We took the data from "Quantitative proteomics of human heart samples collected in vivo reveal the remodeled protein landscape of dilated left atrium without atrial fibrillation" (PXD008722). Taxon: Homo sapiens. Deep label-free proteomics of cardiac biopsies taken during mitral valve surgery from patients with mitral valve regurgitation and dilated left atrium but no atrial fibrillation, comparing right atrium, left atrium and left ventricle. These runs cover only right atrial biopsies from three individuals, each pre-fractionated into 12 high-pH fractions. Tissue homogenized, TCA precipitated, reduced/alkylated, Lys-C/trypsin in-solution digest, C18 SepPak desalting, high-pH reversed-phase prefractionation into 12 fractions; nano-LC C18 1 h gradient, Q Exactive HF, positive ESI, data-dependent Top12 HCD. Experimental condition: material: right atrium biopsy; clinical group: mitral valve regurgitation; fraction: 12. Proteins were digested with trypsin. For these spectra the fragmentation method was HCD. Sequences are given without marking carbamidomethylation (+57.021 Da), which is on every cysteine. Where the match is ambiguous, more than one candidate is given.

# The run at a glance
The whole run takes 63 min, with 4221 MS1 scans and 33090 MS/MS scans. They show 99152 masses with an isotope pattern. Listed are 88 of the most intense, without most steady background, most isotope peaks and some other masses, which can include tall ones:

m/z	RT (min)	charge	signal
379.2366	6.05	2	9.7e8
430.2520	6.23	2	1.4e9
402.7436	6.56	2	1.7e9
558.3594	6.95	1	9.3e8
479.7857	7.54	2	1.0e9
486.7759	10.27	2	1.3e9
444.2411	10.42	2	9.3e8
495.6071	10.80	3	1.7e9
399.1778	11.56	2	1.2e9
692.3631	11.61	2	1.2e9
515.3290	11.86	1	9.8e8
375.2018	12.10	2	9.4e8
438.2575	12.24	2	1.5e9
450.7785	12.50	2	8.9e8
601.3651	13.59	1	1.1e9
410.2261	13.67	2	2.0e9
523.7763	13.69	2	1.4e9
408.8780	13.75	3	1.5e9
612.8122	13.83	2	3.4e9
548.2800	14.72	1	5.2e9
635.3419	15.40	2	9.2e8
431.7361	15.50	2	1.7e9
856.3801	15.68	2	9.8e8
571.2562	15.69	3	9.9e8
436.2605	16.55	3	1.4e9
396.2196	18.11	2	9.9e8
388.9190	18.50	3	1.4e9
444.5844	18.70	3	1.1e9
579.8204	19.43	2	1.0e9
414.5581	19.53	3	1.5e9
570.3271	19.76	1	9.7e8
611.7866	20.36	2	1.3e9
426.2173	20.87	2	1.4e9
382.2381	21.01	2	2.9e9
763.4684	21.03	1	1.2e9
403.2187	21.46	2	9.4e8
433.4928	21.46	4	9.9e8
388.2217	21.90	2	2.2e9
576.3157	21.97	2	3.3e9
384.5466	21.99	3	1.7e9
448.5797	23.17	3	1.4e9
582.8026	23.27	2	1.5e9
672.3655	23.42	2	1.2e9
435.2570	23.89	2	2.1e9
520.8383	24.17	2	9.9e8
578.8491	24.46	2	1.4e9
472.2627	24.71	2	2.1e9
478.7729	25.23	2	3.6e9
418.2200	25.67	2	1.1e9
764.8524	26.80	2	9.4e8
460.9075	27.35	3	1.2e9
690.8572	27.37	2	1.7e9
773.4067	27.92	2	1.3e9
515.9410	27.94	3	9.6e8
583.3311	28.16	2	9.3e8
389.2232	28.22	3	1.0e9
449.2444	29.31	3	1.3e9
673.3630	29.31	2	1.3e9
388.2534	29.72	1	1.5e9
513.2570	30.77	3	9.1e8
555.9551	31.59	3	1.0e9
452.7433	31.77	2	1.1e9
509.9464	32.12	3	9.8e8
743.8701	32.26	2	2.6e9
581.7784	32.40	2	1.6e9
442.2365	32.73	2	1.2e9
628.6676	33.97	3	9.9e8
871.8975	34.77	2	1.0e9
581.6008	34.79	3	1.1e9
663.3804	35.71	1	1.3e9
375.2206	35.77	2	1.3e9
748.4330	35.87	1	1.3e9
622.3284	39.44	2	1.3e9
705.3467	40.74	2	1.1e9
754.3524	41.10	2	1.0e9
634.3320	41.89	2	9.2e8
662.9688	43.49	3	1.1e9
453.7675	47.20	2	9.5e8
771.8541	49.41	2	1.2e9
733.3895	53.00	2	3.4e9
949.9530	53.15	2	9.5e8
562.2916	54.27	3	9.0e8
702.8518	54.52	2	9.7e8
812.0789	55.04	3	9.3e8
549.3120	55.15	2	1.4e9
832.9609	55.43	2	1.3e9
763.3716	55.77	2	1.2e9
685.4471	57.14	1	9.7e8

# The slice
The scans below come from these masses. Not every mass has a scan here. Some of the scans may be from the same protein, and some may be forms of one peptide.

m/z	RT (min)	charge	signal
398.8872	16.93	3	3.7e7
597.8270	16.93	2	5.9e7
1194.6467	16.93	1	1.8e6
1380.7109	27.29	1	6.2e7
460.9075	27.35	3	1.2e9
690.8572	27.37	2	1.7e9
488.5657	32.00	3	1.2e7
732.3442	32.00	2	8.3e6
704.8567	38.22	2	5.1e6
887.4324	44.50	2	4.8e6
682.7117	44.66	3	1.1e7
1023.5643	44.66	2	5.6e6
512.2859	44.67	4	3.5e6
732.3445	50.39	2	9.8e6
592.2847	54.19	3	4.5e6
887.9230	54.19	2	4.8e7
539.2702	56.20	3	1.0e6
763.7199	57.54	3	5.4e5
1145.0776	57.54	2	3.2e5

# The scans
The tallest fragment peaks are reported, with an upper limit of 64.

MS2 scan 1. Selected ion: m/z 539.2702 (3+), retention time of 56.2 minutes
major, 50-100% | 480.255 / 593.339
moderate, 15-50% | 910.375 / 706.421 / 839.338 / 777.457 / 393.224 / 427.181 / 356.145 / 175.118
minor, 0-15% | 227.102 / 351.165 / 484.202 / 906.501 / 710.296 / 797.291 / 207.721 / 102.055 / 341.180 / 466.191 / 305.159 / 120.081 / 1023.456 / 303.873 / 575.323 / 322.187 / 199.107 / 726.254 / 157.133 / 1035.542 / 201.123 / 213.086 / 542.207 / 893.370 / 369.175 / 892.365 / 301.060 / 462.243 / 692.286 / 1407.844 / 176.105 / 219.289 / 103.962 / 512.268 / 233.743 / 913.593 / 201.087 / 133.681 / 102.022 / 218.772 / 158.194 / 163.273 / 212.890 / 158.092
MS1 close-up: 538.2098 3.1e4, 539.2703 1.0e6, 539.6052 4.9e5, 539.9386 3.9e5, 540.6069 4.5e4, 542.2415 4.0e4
Top candidate: LN(-17.03)GTDPEEAILSAFR, 70%
Peak labels: 102.055 (E immonium), 120.081 (F immonium), 158.092 (y1-NH3), 175.118 (y1), 199.107 (PE-CO internal), 201.087 (EA internal), 201.123 (LS internal), 213.086 (DP internal), 227.102 (PE internal), 305.159 (y2-NH3), 322.187 (y2), 341.180 (a4), 351.165 (b4-H2O), 356.145 (PEE internal), 369.175 (b4), 393.224 (y3), 427.181 (PEEA internal), 462.243 (y4-H2O), 466.191 (b5-H2O), 480.255 (y4), 484.202 (b5), 575.323 (y5-H2O), 593.339 (y5), 692.286 (b7-H2O), 706.421 (y6), 710.296 (b7), 777.457 (y7), 839.338 (b8), 892.365 (b9-H2O), 893.370 (b9-H2O iso1), 906.501 (y8), 910.375 (b9), 1023.456 (b10), 1035.542 (y9)

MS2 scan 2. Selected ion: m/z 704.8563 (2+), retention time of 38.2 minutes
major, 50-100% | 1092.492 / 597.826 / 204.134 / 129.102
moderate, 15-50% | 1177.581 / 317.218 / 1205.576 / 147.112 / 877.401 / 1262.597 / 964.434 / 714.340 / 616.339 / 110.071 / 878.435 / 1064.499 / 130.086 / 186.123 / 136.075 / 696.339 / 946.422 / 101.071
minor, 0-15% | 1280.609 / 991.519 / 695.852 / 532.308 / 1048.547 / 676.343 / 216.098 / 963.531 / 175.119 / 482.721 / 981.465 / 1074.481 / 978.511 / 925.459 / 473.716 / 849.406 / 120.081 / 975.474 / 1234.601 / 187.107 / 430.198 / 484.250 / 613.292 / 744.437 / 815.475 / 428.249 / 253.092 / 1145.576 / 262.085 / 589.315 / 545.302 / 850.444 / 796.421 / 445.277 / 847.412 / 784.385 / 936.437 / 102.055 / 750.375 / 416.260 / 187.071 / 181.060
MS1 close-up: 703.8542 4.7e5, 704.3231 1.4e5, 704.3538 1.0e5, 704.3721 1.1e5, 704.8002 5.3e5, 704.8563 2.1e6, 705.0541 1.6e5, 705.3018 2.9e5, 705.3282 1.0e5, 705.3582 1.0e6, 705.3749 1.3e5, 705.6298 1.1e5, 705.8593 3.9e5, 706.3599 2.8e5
Top candidate: (+27.99)-ADLRETYSQLGK, 85%
Peak labels: 101.071 (Q immonium), 102.055 (E immonium), 129.102 (y1-H2O), 130.086 (y1-NH3), 136.075 (Y immonium), 147.112 (y1), 186.123 (y2-H2O), 187.071 (a2), 187.107 (y2-NH3), 204.134 (y2), 216.098 (SQ internal), 317.218 (y3), 428.249 (y4-NH3), 430.198 (b7-H2O++), 445.277 (y4), 473.716 (b8-H2O++), 482.721 (b8++), 484.250 (b4), 532.308 (y5), 589.315 (y10-NH3++), 597.826 (y10++), 613.292 (b5), 695.852 (prec-H2O++), 696.339 (prec-NH3++), 714.340 (b6), 796.421 (y7), 849.406 (a7), 877.401 (b7), 925.459 (y8), 936.437 (a8), 946.422 (b8-H2O), 964.434 (b8), 1064.499 (a9), 1074.481 (b9-H2O), 1092.492 (b9), 1177.581 (a10), 1205.576 (b10), 1234.601 (a11), 1262.597 (b11)

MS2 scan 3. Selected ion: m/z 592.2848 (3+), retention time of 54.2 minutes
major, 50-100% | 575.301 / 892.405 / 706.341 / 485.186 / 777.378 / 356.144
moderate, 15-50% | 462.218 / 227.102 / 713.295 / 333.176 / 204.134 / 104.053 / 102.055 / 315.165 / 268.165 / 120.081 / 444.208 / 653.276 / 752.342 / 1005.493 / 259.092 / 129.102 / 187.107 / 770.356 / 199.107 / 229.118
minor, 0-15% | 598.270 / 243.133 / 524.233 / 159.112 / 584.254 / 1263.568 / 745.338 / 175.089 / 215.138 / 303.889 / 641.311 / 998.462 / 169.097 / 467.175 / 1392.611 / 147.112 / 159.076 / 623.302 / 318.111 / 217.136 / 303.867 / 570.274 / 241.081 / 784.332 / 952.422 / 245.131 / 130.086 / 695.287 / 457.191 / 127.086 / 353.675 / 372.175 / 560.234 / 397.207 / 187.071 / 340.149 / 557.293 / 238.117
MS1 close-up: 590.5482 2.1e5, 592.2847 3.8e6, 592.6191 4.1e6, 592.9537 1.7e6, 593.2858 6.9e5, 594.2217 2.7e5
Top candidate: VSVPEEELDAMLQ(+0.98)EGK, 99%
Peak labels: 102.055 (E immonium), 104.053 (M immonium), 129.102 (y1-H2O), 130.086 (y1-NH3), 147.112 (y1), 159.076 (DA-CO internal), 159.112 (a2), 169.097 (b2-H2O), 187.071 (DA internal), 187.107 (b2), 199.107 (PE-CO internal), 204.134 (y2), 215.138 (EL-CO internal), 217.136 (ML-CO internal), 227.102 (PE internal), 229.118 (LD internal), 241.081 (EE-H2O internal), 243.133 (EL internal), 245.131 (ML internal), 259.092 (EE internal), 268.165 (b3-H2O), 315.165 (y3-H2O), 318.111 (DAM internal), 333.176 (y3), 353.675 (y6++), 356.144 (PEE internal), 372.175 (EEL internal), 444.208 (y4-H2O), 462.218 (y4), 485.186 (PEEE internal), 557.293 (y5-H2O), 575.301 (y5), 598.270 (PEEEL internal), 623.302 (b6-H2O), 641.311 (b6), 706.341 (y6), 713.295 (PEEELD internal), 745.338 (y13++), 752.342 (b7-H2O), 770.356 (b7), 777.378 (y7), 892.405 (y8), 998.462 (b9), 1005.493 (y9), 1263.568 (y11), 1392.611 (y12)

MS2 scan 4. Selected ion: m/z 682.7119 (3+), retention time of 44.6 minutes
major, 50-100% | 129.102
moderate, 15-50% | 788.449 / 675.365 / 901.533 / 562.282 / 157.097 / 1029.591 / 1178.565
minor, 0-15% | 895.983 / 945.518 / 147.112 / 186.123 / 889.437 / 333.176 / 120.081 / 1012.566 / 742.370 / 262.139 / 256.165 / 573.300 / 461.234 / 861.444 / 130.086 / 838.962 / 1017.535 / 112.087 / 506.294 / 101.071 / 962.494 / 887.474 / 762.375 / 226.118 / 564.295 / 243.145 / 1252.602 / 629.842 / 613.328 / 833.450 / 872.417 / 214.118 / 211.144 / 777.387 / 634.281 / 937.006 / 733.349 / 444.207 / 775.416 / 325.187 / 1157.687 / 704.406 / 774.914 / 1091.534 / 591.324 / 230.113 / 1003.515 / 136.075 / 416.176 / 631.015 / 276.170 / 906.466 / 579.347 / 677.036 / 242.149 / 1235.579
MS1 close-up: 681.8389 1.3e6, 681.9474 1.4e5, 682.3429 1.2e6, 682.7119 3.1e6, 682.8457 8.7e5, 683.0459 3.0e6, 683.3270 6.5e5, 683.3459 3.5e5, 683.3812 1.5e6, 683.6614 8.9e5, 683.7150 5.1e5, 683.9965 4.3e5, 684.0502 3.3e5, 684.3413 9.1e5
Top candidate: GVVNKDEFKQLLLTQADK, 99%
Peak labels: 101.071 (Q immonium), 120.081 (F immonium), 129.102 (a2), 130.086 (y1-NH3), 147.112 (y1), 157.097 (b2), 186.123 (VN-CO internal), 214.118 (VN internal), 230.113 (TQ internal), 242.149 (QL internal), 243.145 (NK internal), 256.165 (b3), 262.139 (y2), 276.170 (FK internal), 333.176 (y3), 416.176 (TQAD internal), 444.207 (y4-NH3), 461.234 (y4), 506.294 (y9-H2O++), 562.282 (y5), 564.295 (b10-H2O++), 573.300 (b10++), 579.347 (y10++), 613.328 (b6), 629.842 (b11++), 675.365 (y6), 677.036 (prec-NH3+++), 742.370 (b7), 774.914 (y13++), 775.416 (y13++ iso1), 788.449 (y7), 838.962 (y14++), 861.444 (a8), 872.417 (b8-NH3), 887.474 (y15-NH3++), 889.437 (b8), 895.983 (y15++), 901.533 (y8), 937.006 (y16-NH3++), 945.518 (y16++), 1012.566 (y9-NH3), 1017.535 (b9), 1029.591 (y9), 1157.687 (y10)

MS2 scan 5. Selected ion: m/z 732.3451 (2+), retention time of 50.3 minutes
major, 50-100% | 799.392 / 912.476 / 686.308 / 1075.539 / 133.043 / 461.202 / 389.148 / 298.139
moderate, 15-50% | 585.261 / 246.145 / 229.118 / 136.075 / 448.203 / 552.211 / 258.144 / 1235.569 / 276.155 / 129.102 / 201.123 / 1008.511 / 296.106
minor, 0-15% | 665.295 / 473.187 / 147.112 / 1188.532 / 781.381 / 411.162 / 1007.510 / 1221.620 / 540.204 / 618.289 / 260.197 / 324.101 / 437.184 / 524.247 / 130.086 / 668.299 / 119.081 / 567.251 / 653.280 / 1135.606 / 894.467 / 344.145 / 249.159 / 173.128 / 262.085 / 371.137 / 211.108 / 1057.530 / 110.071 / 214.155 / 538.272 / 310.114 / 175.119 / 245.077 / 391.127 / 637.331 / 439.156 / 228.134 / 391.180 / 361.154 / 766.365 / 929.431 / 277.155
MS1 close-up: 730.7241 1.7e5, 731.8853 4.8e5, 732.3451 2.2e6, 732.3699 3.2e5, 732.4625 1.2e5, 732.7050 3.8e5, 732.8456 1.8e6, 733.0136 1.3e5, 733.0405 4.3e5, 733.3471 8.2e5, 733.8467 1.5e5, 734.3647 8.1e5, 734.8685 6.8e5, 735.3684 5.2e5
Top candidate: (+27.99)-SLCYIITHGDEK, 50%; else S(+27.99)LCYIITHGDEK, 40%
Peak labels for the leading candidate: 110.071 (H immonium), 129.102 (y1-H2O), 130.086 (y1-NH3), 133.043 (C(cam) immonium), 136.075 (Y immonium), 147.112 (y1), 201.123 (a2), 211.108 (b2-H2O), 229.118 (b2), 245.077 (DE internal), 249.159 (YI-CO internal), 258.144 (y2-H2O), 276.155 (y2), 277.155 (YI internal), 296.106 (CY-CO internal), 310.114 (HGD internal), 324.101 (CY internal), 361.154 (a3), 371.137 (b3-H2O), 389.148 (b3), 391.180 (y3), 411.162 (THGD internal), 437.184 (LCY internal), 439.156 (HGDE internal), 448.203 (y4), 538.272 (y9++), 552.211 (b4), 567.251 (y5-H2O), 585.261 (y5), 618.289 (y10++), 665.295 (b5), 668.299 (y6-H2O), 686.308 (y6), 781.381 (y7-H2O), 799.392 (y7), 894.467 (y8-H2O), 912.476 (y8), 1057.530 (y9-H2O), 1075.539 (y9), 1188.532 (b10), 1235.569 (y10)

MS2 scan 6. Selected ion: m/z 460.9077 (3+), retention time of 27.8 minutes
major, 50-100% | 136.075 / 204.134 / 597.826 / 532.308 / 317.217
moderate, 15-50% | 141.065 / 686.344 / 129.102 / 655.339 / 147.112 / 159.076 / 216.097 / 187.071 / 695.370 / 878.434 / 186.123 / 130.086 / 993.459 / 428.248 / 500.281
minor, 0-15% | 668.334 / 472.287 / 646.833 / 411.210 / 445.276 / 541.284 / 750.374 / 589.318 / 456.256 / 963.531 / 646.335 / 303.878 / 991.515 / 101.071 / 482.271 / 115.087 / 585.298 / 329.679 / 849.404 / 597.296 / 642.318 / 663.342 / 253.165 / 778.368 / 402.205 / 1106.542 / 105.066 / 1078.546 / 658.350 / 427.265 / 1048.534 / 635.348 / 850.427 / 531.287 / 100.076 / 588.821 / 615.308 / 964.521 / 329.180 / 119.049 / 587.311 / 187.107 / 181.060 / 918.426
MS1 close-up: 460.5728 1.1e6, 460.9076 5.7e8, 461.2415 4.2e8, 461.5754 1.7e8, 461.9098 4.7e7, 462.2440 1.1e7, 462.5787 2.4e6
Against scan 2, the neutral mass is about 28.00 Da lighter. Recurring here: scan 2's y1, y2, y3, y4, y5 and y10++. Moved by the same mass: scan 2's b4 to 456.256, b5 to 585.298, b6 to 686.344, b7 to 849.404.
Top candidate: ADLRETYSQLGK, 99%
Peak labels: 101.071 (Q immonium), 129.102 (y1-H2O), 130.086 (y1-NH3), 136.075 (Y immonium), 147.112 (y1), 159.076 (a2), 186.123 (y2-H2O), 187.071 (b2), 187.107 (y2-NH3), 204.134 (y2), 216.097 (SQ internal), 317.217 (y3), 329.180 (SQL internal), 427.265 (y4-H2O), 428.248 (y4-NH3), 445.276 (y4), 456.256 (b4), 500.281 (LRET internal), 532.308 (y5), 541.284 (y9++), 585.298 (b5), 588.821 (y10-H2O++), 589.318 (y10-NH3++), 597.826 (y10++), 646.335 (y11-H2O++), 646.833 (y11-H2O++ iso1), 655.339 (y11++), 658.350 (a6), 668.334 (b6-H2O), 686.344 (b6), 695.370 (y6), 849.404 (b7), 918.426 (b8-H2O)

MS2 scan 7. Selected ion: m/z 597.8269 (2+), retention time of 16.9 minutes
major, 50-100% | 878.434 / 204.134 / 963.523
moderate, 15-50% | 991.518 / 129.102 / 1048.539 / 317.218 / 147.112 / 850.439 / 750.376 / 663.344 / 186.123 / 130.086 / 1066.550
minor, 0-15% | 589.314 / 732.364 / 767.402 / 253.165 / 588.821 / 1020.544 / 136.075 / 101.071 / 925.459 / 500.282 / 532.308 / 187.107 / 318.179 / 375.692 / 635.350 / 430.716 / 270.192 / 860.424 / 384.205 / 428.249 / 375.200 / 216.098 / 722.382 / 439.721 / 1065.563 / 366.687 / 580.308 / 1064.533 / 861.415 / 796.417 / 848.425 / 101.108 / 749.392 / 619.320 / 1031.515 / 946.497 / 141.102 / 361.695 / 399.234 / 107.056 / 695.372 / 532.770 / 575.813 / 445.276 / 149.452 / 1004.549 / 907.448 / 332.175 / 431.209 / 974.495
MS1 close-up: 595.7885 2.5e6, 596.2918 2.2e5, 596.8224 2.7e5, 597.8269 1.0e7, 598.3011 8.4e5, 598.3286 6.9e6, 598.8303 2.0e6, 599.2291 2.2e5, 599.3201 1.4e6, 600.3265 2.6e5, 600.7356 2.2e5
Against scan 6, this peptide measures about 186.06 Da lighter. Recurring here: scan 6's y1, y2, y3, y4, y5 and y6. Shifted by that mass: that scan's b4 to 270.192 (b2 here), b5 to 399.234 (b3 here), b6 to 500.282 (b4 here), b7 to 663.344 (b5 here).
Top candidate: LRETYSQLGK, 99%
Peak labels: 101.071 (Q immonium), 101.108 (K immonium), 129.102 (y1-H2O), 130.086 (y1-NH3), 136.075 (Y immonium), 147.112 (y1), 186.123 (y2-H2O), 187.107 (y2-NH3), 204.134 (y2), 216.098 (SQ internal), 253.165 (b2-NH3), 270.192 (b2), 317.218 (y3), 332.175 (b5++), 366.687 (b6-H2O++), 375.692 (b6++), 399.234 (b3), 428.249 (y4-NH3), 430.716 (b7-H2O++), 431.209 (b7-NH3++), 439.721 (b7++), 445.276 (y4), 500.282 (b4), 532.308 (y5), 532.770 (y9-NH3++), 588.821 (prec-H2O++), 589.314 (prec-NH3++), 635.350 (a5), 663.344 (b5), 695.372 (y6), 722.382 (a6), 732.364 (b6-H2O), 750.376 (b6), 796.417 (y7), 850.439 (a7), 860.424 (b7-H2O), 861.415 (b7-NH3), 878.434 (b7), 907.448 (y8-H2O), 925.459 (y8), 963.523 (a8), 974.495 (b8-NH3), 991.518 (b8), 1020.544 (a9), 1031.515 (b9-NH3), 1048.539 (b9), 1064.533 (y9-NH3)

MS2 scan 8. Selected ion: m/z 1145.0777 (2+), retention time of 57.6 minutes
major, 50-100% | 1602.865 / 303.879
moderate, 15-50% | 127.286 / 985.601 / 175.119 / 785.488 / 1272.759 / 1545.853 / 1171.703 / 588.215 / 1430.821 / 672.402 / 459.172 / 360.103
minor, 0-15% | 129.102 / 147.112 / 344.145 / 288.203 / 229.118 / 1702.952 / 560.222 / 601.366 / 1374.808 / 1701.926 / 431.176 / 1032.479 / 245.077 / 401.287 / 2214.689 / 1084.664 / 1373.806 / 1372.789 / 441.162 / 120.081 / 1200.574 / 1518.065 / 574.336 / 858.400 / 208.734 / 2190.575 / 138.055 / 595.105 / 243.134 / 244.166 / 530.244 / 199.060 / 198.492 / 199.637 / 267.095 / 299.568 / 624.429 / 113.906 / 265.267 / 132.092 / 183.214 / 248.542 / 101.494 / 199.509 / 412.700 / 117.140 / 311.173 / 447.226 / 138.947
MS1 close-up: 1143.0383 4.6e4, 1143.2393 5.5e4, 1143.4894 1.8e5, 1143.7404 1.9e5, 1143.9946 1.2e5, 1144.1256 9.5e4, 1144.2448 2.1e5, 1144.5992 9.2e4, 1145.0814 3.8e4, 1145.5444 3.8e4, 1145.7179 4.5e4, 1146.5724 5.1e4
Top candidate: VQ(+0.98)DDEVGDGTTSVTVLAAELLR, 98%
Peak labels: 175.119 (y1), 229.118 (b2), 243.134 (EL internal), 245.077 (Q(+0.98)D internal), 288.203 (y2), 344.145 (b3), 360.103 (Q(+0.98)DD internal), 401.287 (y3), 431.176 (a4), 441.162 (b4-H2O), 459.172 (b4), 560.222 (a5), 588.215 (b5), 601.366 (y5), 672.402 (y6), 785.488 (y7), 985.601 (y9), 1084.664 (y10), 1171.703 (y11), 1272.759 (y12), 1373.806 (y13), 1374.808 (y13 iso1), 1430.821 (y14), 1545.853 (y15), 1602.865 (y16), 1701.926 (y17)

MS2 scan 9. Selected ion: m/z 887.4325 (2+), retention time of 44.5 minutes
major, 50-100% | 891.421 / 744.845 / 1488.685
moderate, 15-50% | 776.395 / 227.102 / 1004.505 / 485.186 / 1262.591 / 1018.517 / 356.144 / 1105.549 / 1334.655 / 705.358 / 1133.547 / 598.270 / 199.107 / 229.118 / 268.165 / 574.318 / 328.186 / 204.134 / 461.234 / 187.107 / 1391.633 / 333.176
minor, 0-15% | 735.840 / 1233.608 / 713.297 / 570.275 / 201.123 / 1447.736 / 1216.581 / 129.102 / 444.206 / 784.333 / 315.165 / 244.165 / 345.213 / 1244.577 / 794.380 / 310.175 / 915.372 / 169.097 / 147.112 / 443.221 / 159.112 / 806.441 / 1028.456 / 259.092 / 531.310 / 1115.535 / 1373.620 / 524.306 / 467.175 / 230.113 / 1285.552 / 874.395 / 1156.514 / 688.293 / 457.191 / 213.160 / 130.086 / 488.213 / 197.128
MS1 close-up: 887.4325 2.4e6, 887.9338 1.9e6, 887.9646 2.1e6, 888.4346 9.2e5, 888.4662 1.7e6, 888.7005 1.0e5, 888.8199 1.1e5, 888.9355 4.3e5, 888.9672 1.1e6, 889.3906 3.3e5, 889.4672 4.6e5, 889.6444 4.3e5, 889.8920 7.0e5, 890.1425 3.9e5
Against scan 3, this peptide measures about 0.98 Da lighter. Shared peaks include that scan's b2, y1, y2 and y3. Moved by the same mass: scan 3's y4 to 461.234, y5 to 574.318, y6 to 705.358, y7 to 776.395, y8 to 891.421.
Top candidate: VSVPEEELDAMLQEGK, 99%
Peak labels: 129.102 (y1-H2O), 130.086 (y1-NH3), 147.112 (y1), 159.112 (a2), 169.097 (b2-H2O), 187.107 (b2), 197.128 (VP internal), 199.107 (PE-CO internal), 201.123 (LD-CO internal), 204.134 (y2), 227.102 (PE internal), 229.118 (LD internal), 259.092 (EE internal), 268.165 (b3-H2O), 315.165 (y3-H2O), 333.176 (y3), 356.144 (PEE internal), 443.221 (y4-H2O), 444.206 (y4-NH3), 461.234 (y4), 485.186 (PEEE internal), 574.318 (y5), 598.270 (PEEEL internal), 705.358 (y6), 713.297 (PEEELD internal), 735.840 (y13-H2O++), 744.845 (y13++), 776.395 (y7), 794.380 (y14++), 874.395 (y8-NH3), 891.421 (y8), 1004.505 (y9), 1115.535 (y10-H2O), 1133.547 (y10), 1244.577 (y11-H2O), 1262.591 (y11), 1373.620 (y12-H2O), 1391.633 (y12), 1488.685 (y13)

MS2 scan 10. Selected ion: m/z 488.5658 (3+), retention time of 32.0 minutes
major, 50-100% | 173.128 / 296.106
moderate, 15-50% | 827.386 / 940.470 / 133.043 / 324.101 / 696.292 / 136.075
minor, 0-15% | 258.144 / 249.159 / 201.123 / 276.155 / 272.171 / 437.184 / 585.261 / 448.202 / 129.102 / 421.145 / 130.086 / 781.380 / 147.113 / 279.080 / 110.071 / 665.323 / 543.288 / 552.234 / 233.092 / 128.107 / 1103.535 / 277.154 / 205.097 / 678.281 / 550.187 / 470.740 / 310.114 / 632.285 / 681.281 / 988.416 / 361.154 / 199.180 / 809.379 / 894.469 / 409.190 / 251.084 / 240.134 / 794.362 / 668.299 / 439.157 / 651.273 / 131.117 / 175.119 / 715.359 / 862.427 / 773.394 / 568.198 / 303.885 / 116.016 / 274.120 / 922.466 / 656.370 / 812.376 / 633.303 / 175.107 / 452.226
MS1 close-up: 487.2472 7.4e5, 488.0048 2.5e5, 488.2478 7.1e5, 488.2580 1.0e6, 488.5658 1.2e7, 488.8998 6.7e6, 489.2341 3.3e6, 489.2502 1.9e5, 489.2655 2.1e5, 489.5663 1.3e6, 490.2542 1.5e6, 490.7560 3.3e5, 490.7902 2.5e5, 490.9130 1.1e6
Top candidate: SLCYIIT(+27.99)HGDEK, 85%
Peak labels: 110.071 (H immonium), 129.102 (y1-H2O), 130.086 (y1-NH3), 133.043 (C(cam) immonium), 136.075 (Y immonium), 147.113 (y1), 173.128 (a2), 201.123 (b2), 249.159 (YI-CO internal), 258.144 (y2-H2O), 274.120 (LC internal), 276.155 (y2), 277.154 (YI internal), 296.106 (CY-CO internal), 310.114 (HGD internal), 324.101 (CY internal), 361.154 (b3), 437.184 (LCY internal), 439.157 (T(+27.99)HGD internal), 448.202 (y4), 470.740 (y8++), 585.261 (y5), 632.285 (y10++), 696.292 (y6-H2O), 809.379 (y7-H2O), 827.386 (y7), 922.466 (y8-H2O), 940.470 (y8), 1103.535 (y9)

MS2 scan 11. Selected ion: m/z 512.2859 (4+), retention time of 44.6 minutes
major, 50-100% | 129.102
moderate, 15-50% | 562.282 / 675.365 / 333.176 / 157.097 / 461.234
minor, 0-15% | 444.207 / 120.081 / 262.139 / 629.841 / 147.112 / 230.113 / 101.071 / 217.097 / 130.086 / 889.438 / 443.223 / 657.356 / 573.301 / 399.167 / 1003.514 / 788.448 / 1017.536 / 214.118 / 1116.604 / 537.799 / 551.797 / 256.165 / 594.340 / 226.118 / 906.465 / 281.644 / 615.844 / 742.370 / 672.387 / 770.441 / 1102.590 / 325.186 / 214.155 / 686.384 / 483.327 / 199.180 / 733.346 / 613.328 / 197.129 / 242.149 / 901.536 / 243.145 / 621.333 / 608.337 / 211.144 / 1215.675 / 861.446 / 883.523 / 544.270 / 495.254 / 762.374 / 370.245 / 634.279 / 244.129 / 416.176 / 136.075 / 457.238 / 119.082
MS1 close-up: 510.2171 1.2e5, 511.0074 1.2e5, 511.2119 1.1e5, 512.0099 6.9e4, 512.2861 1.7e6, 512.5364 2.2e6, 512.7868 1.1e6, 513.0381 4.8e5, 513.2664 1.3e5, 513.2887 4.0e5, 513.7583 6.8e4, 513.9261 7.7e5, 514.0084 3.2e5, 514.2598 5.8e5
The same neutral mass as scan 4, in a different charge state and at about the same time. Recurring here: scan 4's y1, y2, y3, y4, y5, y6, y7 and y8.
Top candidate: GVVNKDEFKQLLLTQADK, 99%
Peak labels: 101.071 (Q immonium), 120.081 (F immonium), 129.102 (a2), 130.086 (y1-NH3), 147.112 (y1), 157.097 (b2), 214.118 (VN internal), 214.155 (QL-CO internal), 230.113 (TQ internal), 242.149 (QL internal), 243.145 (NK internal), 244.129 (y2-H2O), 256.165 (b3), 262.139 (y2), 281.644 (y5++), 333.176 (y3), 370.245 (KQL internal), 416.176 (TQAD internal), 443.223 (y4-H2O), 444.207 (y4-NH3), 457.238 (VNKD internal), 461.234 (y4), 483.327 (KQLL internal), 544.270 (y5-H2O), 562.282 (y5), 573.301 (b10++), 613.328 (b6), 621.333 (b11-NH3++), 629.841 (b11++), 657.356 (y6-H2O), 675.365 (y6), 686.384 (b12++), 742.370 (b7), 770.441 (y7-H2O), 788.448 (y7), 861.446 (a8), 883.523 (y8-H2O), 889.438 (b8), 901.536 (y8), 1017.536 (b9)

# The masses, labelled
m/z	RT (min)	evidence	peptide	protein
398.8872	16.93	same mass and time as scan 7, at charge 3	LRETYSQLGK	MYL7
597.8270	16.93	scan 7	LRETYSQLGK	MYL7
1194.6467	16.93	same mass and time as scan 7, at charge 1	LRETYSQLGK	MYL7
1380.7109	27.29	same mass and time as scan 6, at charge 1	ADLRETYSQLGK	MYL7
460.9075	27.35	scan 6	ADLRETYSQLGK	MYL7
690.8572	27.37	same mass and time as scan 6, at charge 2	ADLRETYSQLGK	MYL7
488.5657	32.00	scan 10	SLCYIIT(+27.99)HGDEK	MYL7
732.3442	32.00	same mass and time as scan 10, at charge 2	SLCYIIT(+27.99)HGDEK	MYL7
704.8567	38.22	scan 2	(+27.99)-ADLRETYSQLGK	MYL7
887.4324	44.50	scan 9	VSVPEEELDAMLQEGK	MYL7
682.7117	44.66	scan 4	GVVNKDEFKQLLLTQADK	MYL7
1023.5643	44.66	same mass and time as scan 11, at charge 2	GVVNKDEFKQLLLTQADK	MYL7
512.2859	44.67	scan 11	GVVNKDEFKQLLLTQADK	MYL7
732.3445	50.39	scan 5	(+27.99)-SLCYIITHGDEK (site uncertain)	MYL7
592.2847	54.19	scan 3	VSVPEEELDAMLQ(+0.98)EGK	MYL7
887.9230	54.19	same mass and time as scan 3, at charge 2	VSVPEEELDAMLQ(+0.98)EGK	MYL7
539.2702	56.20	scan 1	LN(-17.03)GTDPEEAILSAFR (uncertain)	MYL7, if the peptide is right
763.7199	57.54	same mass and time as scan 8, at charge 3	VQ(+0.98)DDEVGDGTTSVTVLAAELLR	CCT2
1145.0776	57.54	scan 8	VQ(+0.98)DDEVGDGTTSVTVLAAELLR	CCT2

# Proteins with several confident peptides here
- Scans 2, 3, 4, 5, 6, 7, 9, 10 and 11: 5 peptides of Myosin regulatory light chain 2, atrial isoform (MYL7, Q01449). These scans cover residues 55-82, 120-137 and 162-173 of its 175 residues. Scan 1 may belong here too.